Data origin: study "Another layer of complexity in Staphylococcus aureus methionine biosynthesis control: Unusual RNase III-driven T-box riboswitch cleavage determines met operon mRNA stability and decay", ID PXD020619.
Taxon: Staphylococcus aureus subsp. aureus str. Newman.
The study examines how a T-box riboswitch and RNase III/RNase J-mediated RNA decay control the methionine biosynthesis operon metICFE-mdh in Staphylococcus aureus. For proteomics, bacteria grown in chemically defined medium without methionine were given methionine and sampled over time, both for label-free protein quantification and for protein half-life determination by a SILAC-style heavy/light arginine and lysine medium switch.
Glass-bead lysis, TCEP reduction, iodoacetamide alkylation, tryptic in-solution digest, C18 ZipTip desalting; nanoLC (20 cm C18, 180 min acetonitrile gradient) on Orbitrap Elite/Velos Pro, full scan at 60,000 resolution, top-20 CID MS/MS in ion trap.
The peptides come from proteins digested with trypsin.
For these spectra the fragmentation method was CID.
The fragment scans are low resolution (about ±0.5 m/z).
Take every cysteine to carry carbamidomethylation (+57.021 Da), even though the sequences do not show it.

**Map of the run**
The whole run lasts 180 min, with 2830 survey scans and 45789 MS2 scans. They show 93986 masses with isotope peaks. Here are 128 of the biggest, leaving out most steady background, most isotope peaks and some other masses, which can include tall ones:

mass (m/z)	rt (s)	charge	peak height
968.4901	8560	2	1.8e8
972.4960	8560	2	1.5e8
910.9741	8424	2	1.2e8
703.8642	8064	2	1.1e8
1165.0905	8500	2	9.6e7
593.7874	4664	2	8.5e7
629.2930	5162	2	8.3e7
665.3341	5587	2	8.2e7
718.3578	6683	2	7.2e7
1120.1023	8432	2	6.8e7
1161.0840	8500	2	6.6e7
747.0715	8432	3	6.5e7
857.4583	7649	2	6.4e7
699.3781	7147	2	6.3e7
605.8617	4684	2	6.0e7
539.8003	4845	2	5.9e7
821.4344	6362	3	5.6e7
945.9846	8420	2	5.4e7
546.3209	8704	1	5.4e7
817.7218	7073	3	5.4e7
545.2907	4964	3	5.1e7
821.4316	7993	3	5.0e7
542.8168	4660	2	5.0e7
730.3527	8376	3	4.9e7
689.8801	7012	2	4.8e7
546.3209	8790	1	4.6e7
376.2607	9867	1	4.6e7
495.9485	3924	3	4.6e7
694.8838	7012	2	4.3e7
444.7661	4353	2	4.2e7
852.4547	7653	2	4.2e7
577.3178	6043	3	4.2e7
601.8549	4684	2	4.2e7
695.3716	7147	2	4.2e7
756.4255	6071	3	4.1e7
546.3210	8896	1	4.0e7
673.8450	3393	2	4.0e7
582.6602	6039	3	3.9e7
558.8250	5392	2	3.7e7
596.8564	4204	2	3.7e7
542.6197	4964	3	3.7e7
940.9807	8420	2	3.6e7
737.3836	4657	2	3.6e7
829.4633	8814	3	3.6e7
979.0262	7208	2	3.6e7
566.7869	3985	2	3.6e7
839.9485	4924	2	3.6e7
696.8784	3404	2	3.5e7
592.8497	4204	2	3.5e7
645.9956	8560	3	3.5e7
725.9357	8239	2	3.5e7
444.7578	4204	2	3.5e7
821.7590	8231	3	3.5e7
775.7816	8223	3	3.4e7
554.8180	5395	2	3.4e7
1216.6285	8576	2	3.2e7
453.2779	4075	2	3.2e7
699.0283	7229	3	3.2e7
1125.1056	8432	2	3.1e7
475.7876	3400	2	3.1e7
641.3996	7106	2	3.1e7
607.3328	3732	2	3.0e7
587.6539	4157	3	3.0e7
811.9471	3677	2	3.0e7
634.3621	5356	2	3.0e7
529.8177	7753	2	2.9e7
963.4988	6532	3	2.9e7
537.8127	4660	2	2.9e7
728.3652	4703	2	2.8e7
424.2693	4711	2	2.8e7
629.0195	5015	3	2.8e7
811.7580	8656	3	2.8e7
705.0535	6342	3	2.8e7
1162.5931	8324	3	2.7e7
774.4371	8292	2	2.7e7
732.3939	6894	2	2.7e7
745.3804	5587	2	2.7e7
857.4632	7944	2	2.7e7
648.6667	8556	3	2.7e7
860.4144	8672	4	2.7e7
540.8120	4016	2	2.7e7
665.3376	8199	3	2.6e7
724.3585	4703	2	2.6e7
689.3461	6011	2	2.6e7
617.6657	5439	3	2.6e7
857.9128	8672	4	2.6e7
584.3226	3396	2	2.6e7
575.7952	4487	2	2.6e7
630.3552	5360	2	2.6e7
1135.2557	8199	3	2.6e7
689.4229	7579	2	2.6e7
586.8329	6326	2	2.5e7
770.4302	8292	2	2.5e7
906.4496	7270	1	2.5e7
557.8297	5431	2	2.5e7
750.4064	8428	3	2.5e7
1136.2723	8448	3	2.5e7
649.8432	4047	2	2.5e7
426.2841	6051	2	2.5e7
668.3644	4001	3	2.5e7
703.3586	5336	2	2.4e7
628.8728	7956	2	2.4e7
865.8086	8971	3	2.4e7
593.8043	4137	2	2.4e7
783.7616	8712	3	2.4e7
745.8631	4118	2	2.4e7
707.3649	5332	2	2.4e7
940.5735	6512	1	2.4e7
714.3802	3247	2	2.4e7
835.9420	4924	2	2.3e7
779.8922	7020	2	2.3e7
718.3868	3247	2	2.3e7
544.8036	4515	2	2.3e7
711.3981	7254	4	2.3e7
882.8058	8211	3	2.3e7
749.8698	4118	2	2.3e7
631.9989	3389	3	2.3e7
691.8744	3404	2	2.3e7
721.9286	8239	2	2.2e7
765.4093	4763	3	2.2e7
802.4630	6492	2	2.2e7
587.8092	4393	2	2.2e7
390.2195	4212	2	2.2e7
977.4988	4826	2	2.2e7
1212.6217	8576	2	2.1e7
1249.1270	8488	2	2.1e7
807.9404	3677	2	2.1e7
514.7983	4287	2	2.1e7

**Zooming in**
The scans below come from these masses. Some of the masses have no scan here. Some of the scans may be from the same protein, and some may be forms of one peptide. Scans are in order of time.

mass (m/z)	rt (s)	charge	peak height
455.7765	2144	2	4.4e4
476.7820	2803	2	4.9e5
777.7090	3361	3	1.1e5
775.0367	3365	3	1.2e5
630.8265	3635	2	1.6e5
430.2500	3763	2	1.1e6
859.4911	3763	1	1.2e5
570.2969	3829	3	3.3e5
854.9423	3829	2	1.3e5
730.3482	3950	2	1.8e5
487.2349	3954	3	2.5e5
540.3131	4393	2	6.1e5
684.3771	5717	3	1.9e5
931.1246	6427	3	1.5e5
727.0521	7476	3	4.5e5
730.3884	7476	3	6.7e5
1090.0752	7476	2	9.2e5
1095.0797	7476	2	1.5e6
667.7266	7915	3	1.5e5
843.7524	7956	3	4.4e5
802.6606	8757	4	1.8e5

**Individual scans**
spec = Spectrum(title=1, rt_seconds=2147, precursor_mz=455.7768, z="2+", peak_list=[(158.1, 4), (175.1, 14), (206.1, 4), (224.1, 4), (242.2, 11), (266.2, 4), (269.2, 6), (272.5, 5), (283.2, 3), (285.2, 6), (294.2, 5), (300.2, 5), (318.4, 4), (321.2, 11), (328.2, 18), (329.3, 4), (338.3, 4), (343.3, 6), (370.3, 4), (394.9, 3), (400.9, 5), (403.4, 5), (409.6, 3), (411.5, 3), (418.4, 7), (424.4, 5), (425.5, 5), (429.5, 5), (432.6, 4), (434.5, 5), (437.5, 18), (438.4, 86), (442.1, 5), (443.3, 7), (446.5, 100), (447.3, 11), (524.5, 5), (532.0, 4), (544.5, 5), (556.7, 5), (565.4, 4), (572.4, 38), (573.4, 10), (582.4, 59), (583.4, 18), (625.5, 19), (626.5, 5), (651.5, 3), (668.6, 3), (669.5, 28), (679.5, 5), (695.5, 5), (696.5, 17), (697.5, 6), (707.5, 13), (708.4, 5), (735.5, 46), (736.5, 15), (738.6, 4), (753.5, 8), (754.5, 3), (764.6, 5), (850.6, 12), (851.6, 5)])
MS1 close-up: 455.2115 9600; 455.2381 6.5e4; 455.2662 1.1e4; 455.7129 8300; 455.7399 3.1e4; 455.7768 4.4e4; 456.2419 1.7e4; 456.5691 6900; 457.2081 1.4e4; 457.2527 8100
Annotation: b2-H2O+ 224.1 | b2+ 242.2 | y2-NH3+ 266.2 | y2+ 283.2 | y3+ 370.3 | b4-H2O+ 424.4 | b4+ 442.1 | precursor-H2O++ 446.5 | y5-NH3+ 565.4 | y5+ 582.4 | y5+ iso1 583.4 | y6-H2O+ 651.5 | y6+ 669.5 | b7+ 764.6
Peptide matches:
1) IQSLVSK(+8)Q	98%
Protein: Uridine kinase (udk, A6QHF2)

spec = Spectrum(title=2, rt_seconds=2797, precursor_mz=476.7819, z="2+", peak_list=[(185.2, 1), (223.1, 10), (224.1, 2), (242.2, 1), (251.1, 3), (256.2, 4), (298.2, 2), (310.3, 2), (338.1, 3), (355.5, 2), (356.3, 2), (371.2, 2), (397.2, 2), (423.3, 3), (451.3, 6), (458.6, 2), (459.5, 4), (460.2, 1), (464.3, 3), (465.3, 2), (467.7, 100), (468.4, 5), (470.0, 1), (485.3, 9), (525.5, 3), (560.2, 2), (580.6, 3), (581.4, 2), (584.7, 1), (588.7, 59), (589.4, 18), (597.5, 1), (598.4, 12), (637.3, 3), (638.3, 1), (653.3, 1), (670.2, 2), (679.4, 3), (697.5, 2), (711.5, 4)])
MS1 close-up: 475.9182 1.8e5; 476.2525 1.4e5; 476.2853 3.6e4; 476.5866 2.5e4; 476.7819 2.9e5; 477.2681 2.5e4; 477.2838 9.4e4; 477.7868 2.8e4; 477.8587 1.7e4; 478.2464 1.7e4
Annotation: y2+ 256.2 | y6++ 356.3 | precursor-H2O++ 467.7 | b4+ 468.4 | y4+ 485.3 | y5+ 598.4 | b6-H2O+ 679.4 | b6+ 697.5 | y6+ 711.5
Peptide matches:
1) QLIINDTK(+8)	99%
Protein: Diaminopimelate decarboxylase (lysA, A0A0H3KCP4)

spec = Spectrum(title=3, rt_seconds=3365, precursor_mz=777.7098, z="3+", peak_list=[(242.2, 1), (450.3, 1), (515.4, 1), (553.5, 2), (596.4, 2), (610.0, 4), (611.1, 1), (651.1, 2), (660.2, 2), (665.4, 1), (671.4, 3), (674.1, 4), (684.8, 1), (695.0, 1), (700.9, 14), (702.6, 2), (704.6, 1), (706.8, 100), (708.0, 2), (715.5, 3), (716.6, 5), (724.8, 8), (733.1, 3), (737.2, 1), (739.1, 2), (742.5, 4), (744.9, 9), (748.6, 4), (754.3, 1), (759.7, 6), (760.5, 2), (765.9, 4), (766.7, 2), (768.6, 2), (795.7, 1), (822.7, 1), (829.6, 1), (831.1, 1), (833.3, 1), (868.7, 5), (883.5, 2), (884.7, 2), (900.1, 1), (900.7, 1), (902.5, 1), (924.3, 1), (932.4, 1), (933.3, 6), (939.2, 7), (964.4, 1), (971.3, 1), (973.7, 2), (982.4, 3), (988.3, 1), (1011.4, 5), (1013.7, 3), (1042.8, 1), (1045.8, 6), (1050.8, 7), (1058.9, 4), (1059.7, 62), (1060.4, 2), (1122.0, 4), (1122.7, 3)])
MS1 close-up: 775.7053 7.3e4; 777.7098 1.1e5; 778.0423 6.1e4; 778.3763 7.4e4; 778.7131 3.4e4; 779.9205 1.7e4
Annotation: y6+ 671.4 | y19-H2O+++ 700.9 | y19+++ 706.8 | b13++ 716.6 | y20+++ 744.9 | y15++ 868.7 | y8-NH3+ 883.5 | y8-NH3+ iso1 884.7 | y16++ 933.3 | y17++ 982.4 | y9+ 1013.7 | b19++ 1045.8 | y19++ 1059.7
Peptide matches:
1) VNPGVEAHTHEFIQTGQEDSK(+8)	99%
Protein: Diaminopimelate decarboxylase (lysA, A0A0H3KCP4)

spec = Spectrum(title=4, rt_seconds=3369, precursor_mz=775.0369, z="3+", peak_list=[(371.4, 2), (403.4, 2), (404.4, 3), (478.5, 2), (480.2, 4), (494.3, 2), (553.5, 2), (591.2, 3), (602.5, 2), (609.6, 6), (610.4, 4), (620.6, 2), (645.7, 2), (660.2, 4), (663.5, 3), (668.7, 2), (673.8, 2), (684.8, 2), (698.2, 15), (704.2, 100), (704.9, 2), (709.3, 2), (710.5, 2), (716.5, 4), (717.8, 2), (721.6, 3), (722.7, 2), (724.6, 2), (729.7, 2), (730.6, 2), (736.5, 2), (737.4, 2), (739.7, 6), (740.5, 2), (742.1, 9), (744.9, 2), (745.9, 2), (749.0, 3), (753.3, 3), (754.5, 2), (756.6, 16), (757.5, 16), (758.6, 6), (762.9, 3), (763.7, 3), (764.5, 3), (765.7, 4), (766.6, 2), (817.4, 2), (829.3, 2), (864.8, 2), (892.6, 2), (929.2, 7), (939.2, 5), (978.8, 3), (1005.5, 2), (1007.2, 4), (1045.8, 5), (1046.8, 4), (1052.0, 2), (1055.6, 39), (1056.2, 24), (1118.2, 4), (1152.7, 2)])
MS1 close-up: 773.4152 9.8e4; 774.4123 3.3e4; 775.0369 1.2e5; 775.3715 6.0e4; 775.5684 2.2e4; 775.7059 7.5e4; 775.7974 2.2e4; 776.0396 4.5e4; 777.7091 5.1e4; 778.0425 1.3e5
Against scan 3, the neutral mass is about 8.02 Da lighter. The peaks in common include scan 3's b13++. Shifted by that mass, divided by the ion's charge: scan 3's y6+ to 663.5, y19++ to 1055.6, y19+++ to 704.2, y20+++ to 742.1.
Annotation: y6+ 663.5 | y19-H2O+++ 698.2 | y19+++ 704.2 | b13++ 716.5 | y20+++ 742.1 | y19++ 1055.6
Peptide matches:
1) VNPGVEAHTHEFIQTGQEDSK	99%
Protein: Diaminopimelate decarboxylase (lysA, A0A0H3KCP4)

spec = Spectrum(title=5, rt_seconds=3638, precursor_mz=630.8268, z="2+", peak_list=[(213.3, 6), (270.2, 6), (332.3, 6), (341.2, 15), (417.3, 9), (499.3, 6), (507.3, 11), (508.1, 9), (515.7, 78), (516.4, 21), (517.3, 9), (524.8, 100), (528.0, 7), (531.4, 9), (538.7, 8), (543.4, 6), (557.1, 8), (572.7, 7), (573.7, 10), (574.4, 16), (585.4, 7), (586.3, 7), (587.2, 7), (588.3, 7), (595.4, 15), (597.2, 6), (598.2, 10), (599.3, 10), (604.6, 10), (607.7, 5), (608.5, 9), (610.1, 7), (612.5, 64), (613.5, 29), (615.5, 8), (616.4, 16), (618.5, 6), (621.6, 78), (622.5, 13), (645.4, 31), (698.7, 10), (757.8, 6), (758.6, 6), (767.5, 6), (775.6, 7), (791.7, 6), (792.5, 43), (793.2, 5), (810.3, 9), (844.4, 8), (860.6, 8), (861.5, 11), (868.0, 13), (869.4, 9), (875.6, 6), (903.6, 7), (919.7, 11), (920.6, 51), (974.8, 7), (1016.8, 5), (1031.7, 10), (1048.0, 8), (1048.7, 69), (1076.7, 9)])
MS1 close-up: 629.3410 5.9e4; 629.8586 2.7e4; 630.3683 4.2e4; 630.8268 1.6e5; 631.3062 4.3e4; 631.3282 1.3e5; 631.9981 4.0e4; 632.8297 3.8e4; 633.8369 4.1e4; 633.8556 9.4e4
Annotation: b2+ 213.3 | y2+ 270.2 | b3+ 341.2 | y3+ 417.3 | y8++ 524.8 | y4+ 531.4 | y9++ 574.4 | b5+ 616.4 | precursor-H2O++ 621.6 | y5+ 645.4 | y6+ 792.5 | b7+ 844.4 | y7+ 920.6 | y8+ 1048.7
Peptide matches:
1) IVQQFNNFDK(+8)	99%
Protein: 3'-5' exonuclease DinG (dinG, Q99U34)

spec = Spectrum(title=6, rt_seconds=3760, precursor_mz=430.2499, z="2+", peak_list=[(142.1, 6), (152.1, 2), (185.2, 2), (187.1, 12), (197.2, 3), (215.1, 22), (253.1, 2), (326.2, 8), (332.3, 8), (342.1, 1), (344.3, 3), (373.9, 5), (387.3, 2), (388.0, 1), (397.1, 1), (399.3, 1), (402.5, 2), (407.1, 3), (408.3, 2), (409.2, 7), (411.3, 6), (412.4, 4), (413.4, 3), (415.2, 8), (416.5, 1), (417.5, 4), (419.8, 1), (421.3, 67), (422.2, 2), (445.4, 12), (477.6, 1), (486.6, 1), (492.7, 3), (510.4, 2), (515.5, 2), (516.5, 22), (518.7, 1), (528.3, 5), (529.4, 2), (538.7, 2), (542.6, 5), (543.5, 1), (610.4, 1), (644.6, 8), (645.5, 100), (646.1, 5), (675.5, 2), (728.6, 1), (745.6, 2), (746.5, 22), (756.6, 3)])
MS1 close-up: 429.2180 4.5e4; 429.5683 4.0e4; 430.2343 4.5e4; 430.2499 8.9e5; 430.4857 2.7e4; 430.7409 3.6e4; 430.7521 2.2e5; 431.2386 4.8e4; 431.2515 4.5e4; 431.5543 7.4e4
Annotation: a2+ 187.1 | b2-H2O+ 197.2 | b2+ 215.1 | b3-H2O+ 326.2 | y2+ 332.3 | b3+ 344.3 | y6++ 373.9 | b4+ 415.2 | precursor-H2O++ 421.3 | y3+ 445.4 | b5-H2O+ 510.4 | y4+ 516.5 | b5+ 528.3 | b5+ iso1 529.4 | y5+ 645.5 | y6+ 746.5
Peptide matches:
1) ITEAIFR(+10)	99%
Protein: L-lactate dehydrogenase 1 (ldh1, A6QDL6)

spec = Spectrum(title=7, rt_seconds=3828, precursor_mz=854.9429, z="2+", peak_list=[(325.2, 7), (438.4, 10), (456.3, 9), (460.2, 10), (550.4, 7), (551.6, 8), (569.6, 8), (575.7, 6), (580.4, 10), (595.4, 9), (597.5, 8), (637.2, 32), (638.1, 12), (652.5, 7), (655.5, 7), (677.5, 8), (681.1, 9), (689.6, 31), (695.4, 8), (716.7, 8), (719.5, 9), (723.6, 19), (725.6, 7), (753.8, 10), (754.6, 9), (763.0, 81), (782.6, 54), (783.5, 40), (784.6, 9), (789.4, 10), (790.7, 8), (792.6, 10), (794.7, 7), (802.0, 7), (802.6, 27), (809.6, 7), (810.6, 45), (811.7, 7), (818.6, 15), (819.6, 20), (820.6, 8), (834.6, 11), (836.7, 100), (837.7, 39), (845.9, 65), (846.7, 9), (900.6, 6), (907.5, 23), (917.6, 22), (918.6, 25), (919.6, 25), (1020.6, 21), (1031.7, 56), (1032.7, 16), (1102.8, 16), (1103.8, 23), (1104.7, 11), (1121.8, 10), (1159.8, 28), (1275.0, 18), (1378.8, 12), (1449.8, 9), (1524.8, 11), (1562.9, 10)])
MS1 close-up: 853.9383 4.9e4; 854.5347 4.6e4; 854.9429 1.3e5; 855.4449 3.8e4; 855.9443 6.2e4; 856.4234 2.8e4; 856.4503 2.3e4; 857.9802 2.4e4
Annotation: b5+ 550.4 | y10++ 580.4 | y6+ 689.6 | y12++ 719.5 | b13++ 725.6 | y13++ 763.0 | b7+ 792.6 | y7+ 802.6 | y14-H2O++ 810.6 | y14++ 819.6 | precursor-H2O++ 845.9 | y8-NH3+ 900.6 | b8+ 907.5 | y8+ 917.6 | b9+ 1020.6 | y9+ 1031.7 | y9+ iso1 1032.7 | b10+ 1121.8 | y10+ 1159.8 | b12+ 1378.8 | b13+ 1449.8 | y13+ 1524.8 | b14+ 1562.9
Peptide matches:
1) AISYDKNDITQEAIK	99%
Protein: Uncharacterized protein (NWMN_1374, A0A0H3KCT4)

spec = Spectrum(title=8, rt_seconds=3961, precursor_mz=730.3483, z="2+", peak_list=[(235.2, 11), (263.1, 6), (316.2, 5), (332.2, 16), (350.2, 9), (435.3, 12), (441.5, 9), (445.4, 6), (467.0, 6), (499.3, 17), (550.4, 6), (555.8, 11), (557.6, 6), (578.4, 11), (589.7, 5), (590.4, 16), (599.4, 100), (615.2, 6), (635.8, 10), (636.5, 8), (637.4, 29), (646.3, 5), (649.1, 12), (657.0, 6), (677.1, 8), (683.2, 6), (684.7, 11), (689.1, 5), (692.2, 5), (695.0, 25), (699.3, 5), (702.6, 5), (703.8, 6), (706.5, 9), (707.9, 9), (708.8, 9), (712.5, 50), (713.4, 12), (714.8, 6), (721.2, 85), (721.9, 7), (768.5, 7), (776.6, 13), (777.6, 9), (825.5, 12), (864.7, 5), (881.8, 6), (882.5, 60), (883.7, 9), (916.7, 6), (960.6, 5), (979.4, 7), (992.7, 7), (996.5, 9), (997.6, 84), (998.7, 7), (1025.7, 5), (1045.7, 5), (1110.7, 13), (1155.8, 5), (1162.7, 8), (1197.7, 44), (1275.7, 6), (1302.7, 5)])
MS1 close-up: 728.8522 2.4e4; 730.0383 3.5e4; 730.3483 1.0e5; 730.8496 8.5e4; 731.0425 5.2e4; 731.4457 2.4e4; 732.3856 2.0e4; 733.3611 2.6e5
Annotation: a2+ 235.2 | b3-H2O+ 332.2 | b3+ 350.2 | y3+ 435.3 | b4-H2O+ 445.4 | y9++ 499.3 | b5+ 578.4 | y11-H2O++ 590.4 | y11++ 599.4 | y5+ 637.4 | y12++ 649.1 | precursor-H2O++ 721.2 | y6+ 768.5 | y7+ 825.5 | y8+ 882.5 | y9+ 997.6 | y9+ iso1 998.7 | y10+ 1110.7 | b11+ 1162.7 | y11+ 1197.7 | b12+ 1275.7
Peptide matches:
1) YVSIDGGMSDHIR(+10)	99%
Protein: Diaminopimelate decarboxylase (lysA, A0A0H3KCP4)

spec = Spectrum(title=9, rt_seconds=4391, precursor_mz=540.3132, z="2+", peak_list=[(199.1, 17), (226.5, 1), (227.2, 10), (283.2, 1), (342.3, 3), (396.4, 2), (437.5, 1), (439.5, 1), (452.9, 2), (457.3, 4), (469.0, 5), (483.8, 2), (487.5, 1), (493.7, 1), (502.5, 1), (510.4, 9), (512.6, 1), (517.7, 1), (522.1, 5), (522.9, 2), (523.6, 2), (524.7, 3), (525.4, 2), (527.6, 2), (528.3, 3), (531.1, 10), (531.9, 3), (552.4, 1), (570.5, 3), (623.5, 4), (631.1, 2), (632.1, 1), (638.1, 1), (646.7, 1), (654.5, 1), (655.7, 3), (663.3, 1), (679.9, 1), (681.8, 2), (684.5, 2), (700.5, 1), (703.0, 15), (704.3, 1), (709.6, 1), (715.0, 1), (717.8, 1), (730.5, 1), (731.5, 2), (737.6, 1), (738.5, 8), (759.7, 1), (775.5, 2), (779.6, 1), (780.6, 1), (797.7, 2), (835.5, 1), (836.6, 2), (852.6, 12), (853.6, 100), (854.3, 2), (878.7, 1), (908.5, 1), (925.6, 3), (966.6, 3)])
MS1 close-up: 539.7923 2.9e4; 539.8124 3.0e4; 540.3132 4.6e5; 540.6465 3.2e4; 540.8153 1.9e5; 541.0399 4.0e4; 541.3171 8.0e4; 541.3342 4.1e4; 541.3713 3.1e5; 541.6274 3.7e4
Annotation: a2+ 199.1 | b2+ 227.2 | b3+ 342.3 | b4+ 457.3 | y8++ 483.8 | y4+ 510.4 | precursor-H2O++ 531.1 | b5+ 570.5 | y5+ 623.5 | y6+ 738.5 | y7+ 853.6 | b8+ 925.6 | y8+ 966.6
Peptide matches:
1) LIDDINLQK(+8)	99%
Protein: Uncharacterized protein (NWMN_1374, A0A0H3KCT4)

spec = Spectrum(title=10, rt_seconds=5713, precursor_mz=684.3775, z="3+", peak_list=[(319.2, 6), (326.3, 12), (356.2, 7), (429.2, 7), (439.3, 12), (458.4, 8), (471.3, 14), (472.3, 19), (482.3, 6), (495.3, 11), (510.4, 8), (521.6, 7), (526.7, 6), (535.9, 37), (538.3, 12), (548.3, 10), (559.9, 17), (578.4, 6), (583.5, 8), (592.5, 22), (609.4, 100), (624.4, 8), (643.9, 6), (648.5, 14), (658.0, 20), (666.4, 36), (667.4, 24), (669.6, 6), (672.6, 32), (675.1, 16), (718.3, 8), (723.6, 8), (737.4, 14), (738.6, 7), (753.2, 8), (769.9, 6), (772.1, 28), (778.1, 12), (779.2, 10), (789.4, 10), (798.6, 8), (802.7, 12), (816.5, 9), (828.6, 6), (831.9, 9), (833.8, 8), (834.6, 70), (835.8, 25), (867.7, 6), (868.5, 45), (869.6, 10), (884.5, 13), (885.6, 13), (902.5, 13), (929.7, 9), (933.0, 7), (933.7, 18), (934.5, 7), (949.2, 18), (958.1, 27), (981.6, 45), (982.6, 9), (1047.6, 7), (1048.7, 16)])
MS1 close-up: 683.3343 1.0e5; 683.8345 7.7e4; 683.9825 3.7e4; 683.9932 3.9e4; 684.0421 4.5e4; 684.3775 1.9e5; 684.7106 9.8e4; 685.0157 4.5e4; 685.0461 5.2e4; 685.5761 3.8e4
Annotation: b9-H2O++ 458.4 | y4+ 495.3 | b10++ 535.9 | y9++ 559.9 | a6+ 578.4 | b11-H2O++ 583.5 | b11++ 592.5 | y10++ 609.4 | y5+ 624.4 | b12++ or y11-H2O++ 658.0 | y11++ 666.4 | y12++ 723.6 | y6+ 737.4 | y6+ iso1 738.6 | y13++ 772.1 | b8-H2O+ 816.5 | y14++ 828.6 | b8+ 834.6 | b8+ iso1 835.8 | y7+ 868.5 | y7+ iso1 869.6 | b16++ 884.5 | y16++ 929.7 | b9+ 933.7 | b9+ iso1 934.5 | b17++ or y17-H2O++ 949.2 | y17++ 958.1 | y8+ 981.6 | y8+ iso1 982.6
Peptide matches:
1) K(+8)GTTLPIDVHLMIENPEK(+8)	99%
Protein: Ribulose-phosphate 3-epimerase (rpe, A0A0H3K7Q8)

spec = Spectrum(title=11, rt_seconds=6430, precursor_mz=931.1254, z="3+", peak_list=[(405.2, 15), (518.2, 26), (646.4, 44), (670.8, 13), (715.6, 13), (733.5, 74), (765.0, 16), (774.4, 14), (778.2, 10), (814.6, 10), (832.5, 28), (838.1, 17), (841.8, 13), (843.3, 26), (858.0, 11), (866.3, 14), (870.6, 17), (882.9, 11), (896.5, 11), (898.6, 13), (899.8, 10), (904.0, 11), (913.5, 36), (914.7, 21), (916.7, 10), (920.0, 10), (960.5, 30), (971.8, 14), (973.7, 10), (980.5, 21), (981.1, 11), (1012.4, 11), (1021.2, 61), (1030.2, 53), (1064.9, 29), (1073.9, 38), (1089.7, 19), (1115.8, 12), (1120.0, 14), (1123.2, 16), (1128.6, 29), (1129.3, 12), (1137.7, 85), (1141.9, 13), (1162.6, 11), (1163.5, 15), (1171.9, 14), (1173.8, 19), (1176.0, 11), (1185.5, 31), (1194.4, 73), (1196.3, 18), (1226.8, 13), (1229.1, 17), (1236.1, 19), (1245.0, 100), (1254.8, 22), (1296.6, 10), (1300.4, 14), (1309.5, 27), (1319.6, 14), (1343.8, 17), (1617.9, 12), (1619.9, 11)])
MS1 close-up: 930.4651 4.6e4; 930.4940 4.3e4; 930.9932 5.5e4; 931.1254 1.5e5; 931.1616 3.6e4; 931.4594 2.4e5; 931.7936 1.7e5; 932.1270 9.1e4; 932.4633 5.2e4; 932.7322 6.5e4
Annotation: y3+ 405.2 | y4+ 518.2 | y5+ 646.4 | y6+ 733.5 | y7-H2O+ 814.6 | y7+ 832.5 | b16++ 916.7 | y8+ 960.5 | b17++ 980.5 | b18-H2O++ 1021.2 | b18++ 1030.2 | b19++ 1073.9 | y9+ 1089.7 | b20++ 1137.7 | y20++ 1141.9 | b10+ 1173.8 | b21++ 1194.4 | b22++ 1245.0 | b23-H2O++ 1300.4 | b23++ 1309.5 | y11+ 1319.6 | b12+ 1343.8
Peptide matches:
1) MIHQNTIYTAGIETEEQVSQLTER	99%
Protein: Uncharacterized protein (NWMN_1990, A0A0H3KE34)

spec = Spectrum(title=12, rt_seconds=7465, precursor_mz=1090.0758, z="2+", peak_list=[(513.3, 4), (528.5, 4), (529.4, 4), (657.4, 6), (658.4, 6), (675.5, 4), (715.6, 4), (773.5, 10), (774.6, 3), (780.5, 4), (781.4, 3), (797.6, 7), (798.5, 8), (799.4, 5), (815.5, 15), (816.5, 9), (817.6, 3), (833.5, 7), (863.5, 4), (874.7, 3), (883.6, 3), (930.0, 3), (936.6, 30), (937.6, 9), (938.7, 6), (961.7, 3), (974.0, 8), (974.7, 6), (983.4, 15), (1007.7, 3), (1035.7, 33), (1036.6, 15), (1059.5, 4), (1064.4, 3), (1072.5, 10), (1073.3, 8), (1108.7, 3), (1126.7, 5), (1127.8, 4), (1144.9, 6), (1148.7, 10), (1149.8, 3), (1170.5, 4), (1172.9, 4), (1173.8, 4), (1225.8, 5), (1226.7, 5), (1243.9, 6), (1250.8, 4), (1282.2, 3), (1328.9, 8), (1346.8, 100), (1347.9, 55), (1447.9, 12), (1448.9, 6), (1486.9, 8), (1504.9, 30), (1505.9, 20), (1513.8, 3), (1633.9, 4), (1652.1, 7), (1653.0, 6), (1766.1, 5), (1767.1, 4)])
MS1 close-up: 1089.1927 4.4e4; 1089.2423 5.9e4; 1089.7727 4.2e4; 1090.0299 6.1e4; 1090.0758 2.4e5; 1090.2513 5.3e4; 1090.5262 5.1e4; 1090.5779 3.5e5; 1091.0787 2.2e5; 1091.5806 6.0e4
Annotation: b5+ 528.5 | b6-H2O+ 657.4 | b6+ 675.5 | y6+ 773.5 | y6+ iso1 774.6 | b8-H2O+ 815.5 | b8+ 833.5 | y15++ 883.6 | y7+ 936.6 | y7+ iso1 937.6 | y17++ 983.4 | y8+ 1035.7 | y8+ iso1 1036.6 | b11-H2O+ 1126.7 | y9+ 1148.7 | y9+ iso1 1149.8 | b12-H2O+ 1225.8 | b12-NH3+ 1226.7 | b12+ 1243.9 | y11-H2O+ 1328.9 | y11+ 1346.8 | y11+ iso1 1347.9 | y12+ 1447.9 | y12+ iso1 1448.9 | y13-H2O+ 1486.9 | y13+ 1504.9 | y13+ iso1 1505.9 | y14+ 1652.1 | y14+ iso1 1653.0 | y15+ 1766.1 | y15+ iso1 1767.1
Peptide matches:
1) TIAQNFGTPTIVYDELQIR	99%
Protein: Diaminopimelate decarboxylase (lysA, A0A0H3KCP4)

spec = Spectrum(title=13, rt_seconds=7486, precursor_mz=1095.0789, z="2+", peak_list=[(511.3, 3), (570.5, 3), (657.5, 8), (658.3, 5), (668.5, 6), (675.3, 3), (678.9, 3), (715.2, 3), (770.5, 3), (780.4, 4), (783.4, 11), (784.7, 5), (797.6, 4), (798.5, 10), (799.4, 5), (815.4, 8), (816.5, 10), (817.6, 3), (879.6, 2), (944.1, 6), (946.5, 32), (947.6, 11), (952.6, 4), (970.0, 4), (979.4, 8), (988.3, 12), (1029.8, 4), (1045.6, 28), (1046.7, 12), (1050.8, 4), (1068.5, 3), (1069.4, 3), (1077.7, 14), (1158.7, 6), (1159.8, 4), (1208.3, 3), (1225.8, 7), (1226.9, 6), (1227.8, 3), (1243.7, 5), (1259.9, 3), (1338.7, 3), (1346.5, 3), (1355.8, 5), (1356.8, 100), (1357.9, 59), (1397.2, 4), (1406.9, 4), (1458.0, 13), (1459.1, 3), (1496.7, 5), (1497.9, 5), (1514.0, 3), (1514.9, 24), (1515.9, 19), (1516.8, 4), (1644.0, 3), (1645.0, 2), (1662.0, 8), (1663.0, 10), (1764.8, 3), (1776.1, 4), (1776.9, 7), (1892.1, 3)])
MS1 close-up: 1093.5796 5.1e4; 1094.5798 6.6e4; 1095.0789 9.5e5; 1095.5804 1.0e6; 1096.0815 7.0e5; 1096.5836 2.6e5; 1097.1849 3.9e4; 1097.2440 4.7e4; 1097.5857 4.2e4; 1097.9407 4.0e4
Relative to scan 12, the neutral mass is about 10.01 Da heavier. The peaks in common include scan 12's b6+ and b12+. Moved by the same mass: scan 12's y6+ to 783.4, y7+ to 946.5, y8+ to 1045.6, y9+ to 1158.7, y11+ to 1356.8.
Annotation: b5-NH3+ 511.3 | b6-H2O+ 657.5 | y5+ 668.5 | b6+ 675.3 | y11++ 678.9 | y6+ 783.4 | b8-H2O+ 815.4 | b8-NH3+ 816.5 | b8-NH3+ iso1 817.6 | y15-H2O++ 879.6 | y7+ 946.5 | y7+ iso1 947.6 | y16++ 952.6 | y17-H2O++ 979.4 | y17++ 988.3 | y8+ 1045.6 | y8+ iso1 1046.7 | y9+ 1158.7 | y9+ iso1 1159.8 | b12-H2O+ 1225.8 | b12-H2O+ iso1 1226.9 | b12+ 1243.7 | y10+ 1259.9 | y11-H2O+ 1338.7 | y11+ 1356.8 | y11+ iso1 1357.9 | b13+ 1406.9 | y12+ 1458.0 | y12+ iso1 1459.1 | y13-NH3+ 1497.9 | y13+ 1514.9 | y13+ iso1 1515.9 | y14-H2O+ 1644.0 | y14+ 1662.0 | y14+ iso1 1663.0 | y15+ 1776.1 | b17+ 1892.1
Peptide matches:
1) TIAQNFGTPTIVYDELQIR(+10)	99%
Protein: Diaminopimelate decarboxylase (lysA, A0A0H3KCP4)

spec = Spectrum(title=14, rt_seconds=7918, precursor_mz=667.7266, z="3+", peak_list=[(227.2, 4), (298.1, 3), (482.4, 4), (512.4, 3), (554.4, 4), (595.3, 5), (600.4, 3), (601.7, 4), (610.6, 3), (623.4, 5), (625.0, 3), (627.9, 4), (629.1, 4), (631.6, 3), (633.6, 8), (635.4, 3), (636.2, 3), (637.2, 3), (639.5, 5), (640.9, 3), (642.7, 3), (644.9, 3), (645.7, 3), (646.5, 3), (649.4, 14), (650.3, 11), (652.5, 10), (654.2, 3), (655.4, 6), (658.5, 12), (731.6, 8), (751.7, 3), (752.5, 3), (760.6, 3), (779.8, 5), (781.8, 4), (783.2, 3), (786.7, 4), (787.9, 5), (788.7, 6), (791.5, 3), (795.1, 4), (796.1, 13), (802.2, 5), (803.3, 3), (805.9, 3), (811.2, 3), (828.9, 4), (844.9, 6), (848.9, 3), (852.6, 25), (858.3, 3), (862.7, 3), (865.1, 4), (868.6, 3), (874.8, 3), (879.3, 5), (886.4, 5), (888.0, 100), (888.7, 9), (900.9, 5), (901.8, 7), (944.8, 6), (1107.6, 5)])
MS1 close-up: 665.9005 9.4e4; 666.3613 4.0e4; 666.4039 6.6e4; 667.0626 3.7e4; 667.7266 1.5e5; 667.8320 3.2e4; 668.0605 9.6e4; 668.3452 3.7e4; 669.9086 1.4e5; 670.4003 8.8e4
Annotation: b2+ 227.2 | y5+ 595.3 | y13++ 731.6 | b14++ 760.6 | y14++ 796.1 | y15++ 852.6 | y7+ 868.6 | y16++ 888.0
Peptide matches:
1) LLALESQHAGLSWLTILK(+8)	99%
Protein: DNA-3-methyladenine glycosidase (NWMN_1559, A0A0H3K8Z2)

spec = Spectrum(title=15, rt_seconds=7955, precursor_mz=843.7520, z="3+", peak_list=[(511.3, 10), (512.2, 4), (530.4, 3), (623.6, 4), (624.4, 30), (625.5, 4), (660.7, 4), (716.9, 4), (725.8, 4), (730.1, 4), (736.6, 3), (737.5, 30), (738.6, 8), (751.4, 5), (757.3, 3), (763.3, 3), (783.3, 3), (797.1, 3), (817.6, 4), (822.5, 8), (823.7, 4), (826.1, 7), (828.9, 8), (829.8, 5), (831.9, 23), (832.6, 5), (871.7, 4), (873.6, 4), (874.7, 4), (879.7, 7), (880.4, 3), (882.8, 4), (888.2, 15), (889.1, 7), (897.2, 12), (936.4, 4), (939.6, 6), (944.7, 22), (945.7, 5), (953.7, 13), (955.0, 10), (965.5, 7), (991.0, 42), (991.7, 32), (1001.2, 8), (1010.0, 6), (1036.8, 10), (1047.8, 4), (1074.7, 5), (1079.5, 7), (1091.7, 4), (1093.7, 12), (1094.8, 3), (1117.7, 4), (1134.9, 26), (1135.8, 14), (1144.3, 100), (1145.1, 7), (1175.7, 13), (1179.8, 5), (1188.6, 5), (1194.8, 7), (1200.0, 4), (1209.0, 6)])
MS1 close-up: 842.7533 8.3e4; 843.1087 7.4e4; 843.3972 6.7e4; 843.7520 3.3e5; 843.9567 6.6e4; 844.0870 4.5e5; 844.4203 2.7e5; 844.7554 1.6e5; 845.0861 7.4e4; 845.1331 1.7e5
Annotation: y4+ 511.3 | y4+ iso1 512.2 | y5+ 624.4 | y5+ iso1 625.5 | y6+ 737.5 | y6+ iso1 738.6 | y14++ 828.9 | b15-H2O++ 888.2 | b15++ 897.2 | b16-H2O++ 944.7 | b16++ 953.7 | y16++ 955.0 | y8+ 965.5 | y17++ 1036.8 | b18++ 1074.7 | y9+ 1079.5 | y18++ 1093.7 | b9+ 1117.7 | y19++ 1144.3 | b10+ 1188.6 | y10+ 1194.8
Peptide matches:
1) LETNYDHPFAFDNDLLIENLK(+8)	99%
Protein: Uridine kinase (udk, A6QHF2)

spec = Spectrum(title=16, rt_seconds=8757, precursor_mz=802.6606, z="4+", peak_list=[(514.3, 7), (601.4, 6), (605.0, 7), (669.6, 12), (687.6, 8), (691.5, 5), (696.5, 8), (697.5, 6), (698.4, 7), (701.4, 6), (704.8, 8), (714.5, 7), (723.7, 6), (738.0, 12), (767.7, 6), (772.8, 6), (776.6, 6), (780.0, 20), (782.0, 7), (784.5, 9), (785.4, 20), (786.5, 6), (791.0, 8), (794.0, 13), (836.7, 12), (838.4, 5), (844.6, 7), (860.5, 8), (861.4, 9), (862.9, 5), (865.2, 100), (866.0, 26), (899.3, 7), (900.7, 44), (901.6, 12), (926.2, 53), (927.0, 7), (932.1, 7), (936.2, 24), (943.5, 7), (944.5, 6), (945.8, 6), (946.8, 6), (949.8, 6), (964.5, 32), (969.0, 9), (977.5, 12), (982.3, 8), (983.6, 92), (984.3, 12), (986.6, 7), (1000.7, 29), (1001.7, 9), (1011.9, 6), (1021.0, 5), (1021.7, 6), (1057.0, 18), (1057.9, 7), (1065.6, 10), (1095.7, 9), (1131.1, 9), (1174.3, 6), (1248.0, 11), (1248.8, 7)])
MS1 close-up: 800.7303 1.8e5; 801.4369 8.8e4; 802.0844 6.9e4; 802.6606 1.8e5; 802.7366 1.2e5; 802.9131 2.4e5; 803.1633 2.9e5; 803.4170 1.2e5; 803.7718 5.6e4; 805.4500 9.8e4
Annotation: b5+ 514.3 | b12++ 669.6 | b7+ 714.5 | y13++ 780.0 | y14++ 836.7 | b8+ 861.4 | y15++ 865.2 | y16++ 900.7 | y17++ 936.2 | b18++ or y26+++ 964.5 | y27+++ 983.6 | y18++ 1000.7 | y19++ 1057.0 | b10+ 1095.7 | y21++ 1174.3 | y22++ 1248.0
Peptide matches:
1) FLGPVTVFSFLEAAGLYDAHLQDCPSKPK	99%
Protein: DNA-3-methyladenine glycosidase (NWMN_1559, A0A0H3K8Z2)

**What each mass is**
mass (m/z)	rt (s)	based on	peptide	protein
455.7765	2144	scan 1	IQSLVSK(+8)Q	udk
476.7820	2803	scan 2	QLIINDTK(+8)	lysA
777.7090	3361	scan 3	VNPGVEAHTHEFIQTGQEDSK(+8)	lysA
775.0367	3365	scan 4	VNPGVEAHTHEFIQTGQEDSK	lysA
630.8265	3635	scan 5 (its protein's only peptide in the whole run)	IVQQFNNFDK(+8)	dinG (rests on one peptide)
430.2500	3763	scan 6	ITEAIFR(+10)	ldh1
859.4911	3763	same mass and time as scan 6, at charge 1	ITEAIFR(+10)	ldh1
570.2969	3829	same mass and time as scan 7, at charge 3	AISYDKNDITQEAIK	Uncharacterized protein (A0A0H3KCT4)
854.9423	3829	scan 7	AISYDKNDITQEAIK	Uncharacterized protein (A0A0H3KCT4)
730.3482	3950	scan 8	YVSIDGGMSDHIR(+10)	lysA
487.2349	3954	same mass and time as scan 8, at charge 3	YVSIDGGMSDHIR(+10)	lysA
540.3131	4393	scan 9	LIDDINLQK(+8)	Uncharacterized protein (A0A0H3KCT4)
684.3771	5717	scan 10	K(+8)GTTLPIDVHLMIENPEK(+8)	rpe
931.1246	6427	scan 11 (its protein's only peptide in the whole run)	MIHQNTIYTAGIETEEQVSQLTER	Uncharacterized protein (A0A0H3KE34) (rests on one peptide)
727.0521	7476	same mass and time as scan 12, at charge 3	TIAQNFGTPTIVYDELQIR	lysA
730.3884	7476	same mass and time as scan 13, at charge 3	TIAQNFGTPTIVYDELQIR(+10)	lysA
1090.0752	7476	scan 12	TIAQNFGTPTIVYDELQIR	lysA
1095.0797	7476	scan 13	TIAQNFGTPTIVYDELQIR(+10)	lysA
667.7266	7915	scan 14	LLALESQHAGLSWLTILK(+8)	DNA-3-methyladenine glycosidase (A0A0H3K8Z2)
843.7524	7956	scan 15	LETNYDHPFAFDNDLLIENLK(+8)	udk
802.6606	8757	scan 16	FLGPVTVFSFLEAAGLYDAHLQDCPSKPK	DNA-3-methyladenine glycosidase (A0A0H3K8Z2)

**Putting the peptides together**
- Scans 1 and 15: 2 peptides of Uridine kinase (udk, A6QHF2). These scans cover residues 54-74 and 200-207 of its 207 residues.
- Scans 2, 3, 4, 8, 12 and 13: 4 peptides of Diaminopimelate decarboxylase (lysA, A0A0H3KCP4). These scans cover residues 20-38, 149-169, 307-319 and 414-421 of its 421 residues.
- Scans 7 and 9: 2 peptides of Uncharacterized protein (NWMN_1374, A0A0H3KCT4). These scans cover residues 7-15 and 207-221 of its 414 residues.
- Scans 14 and 16: 2 peptides of DNA-3-methyladenine glycosidase (NWMN_1559, A0A0H3K8Z2). These scans cover residues 34-51 and 156-184 of its 186 residues.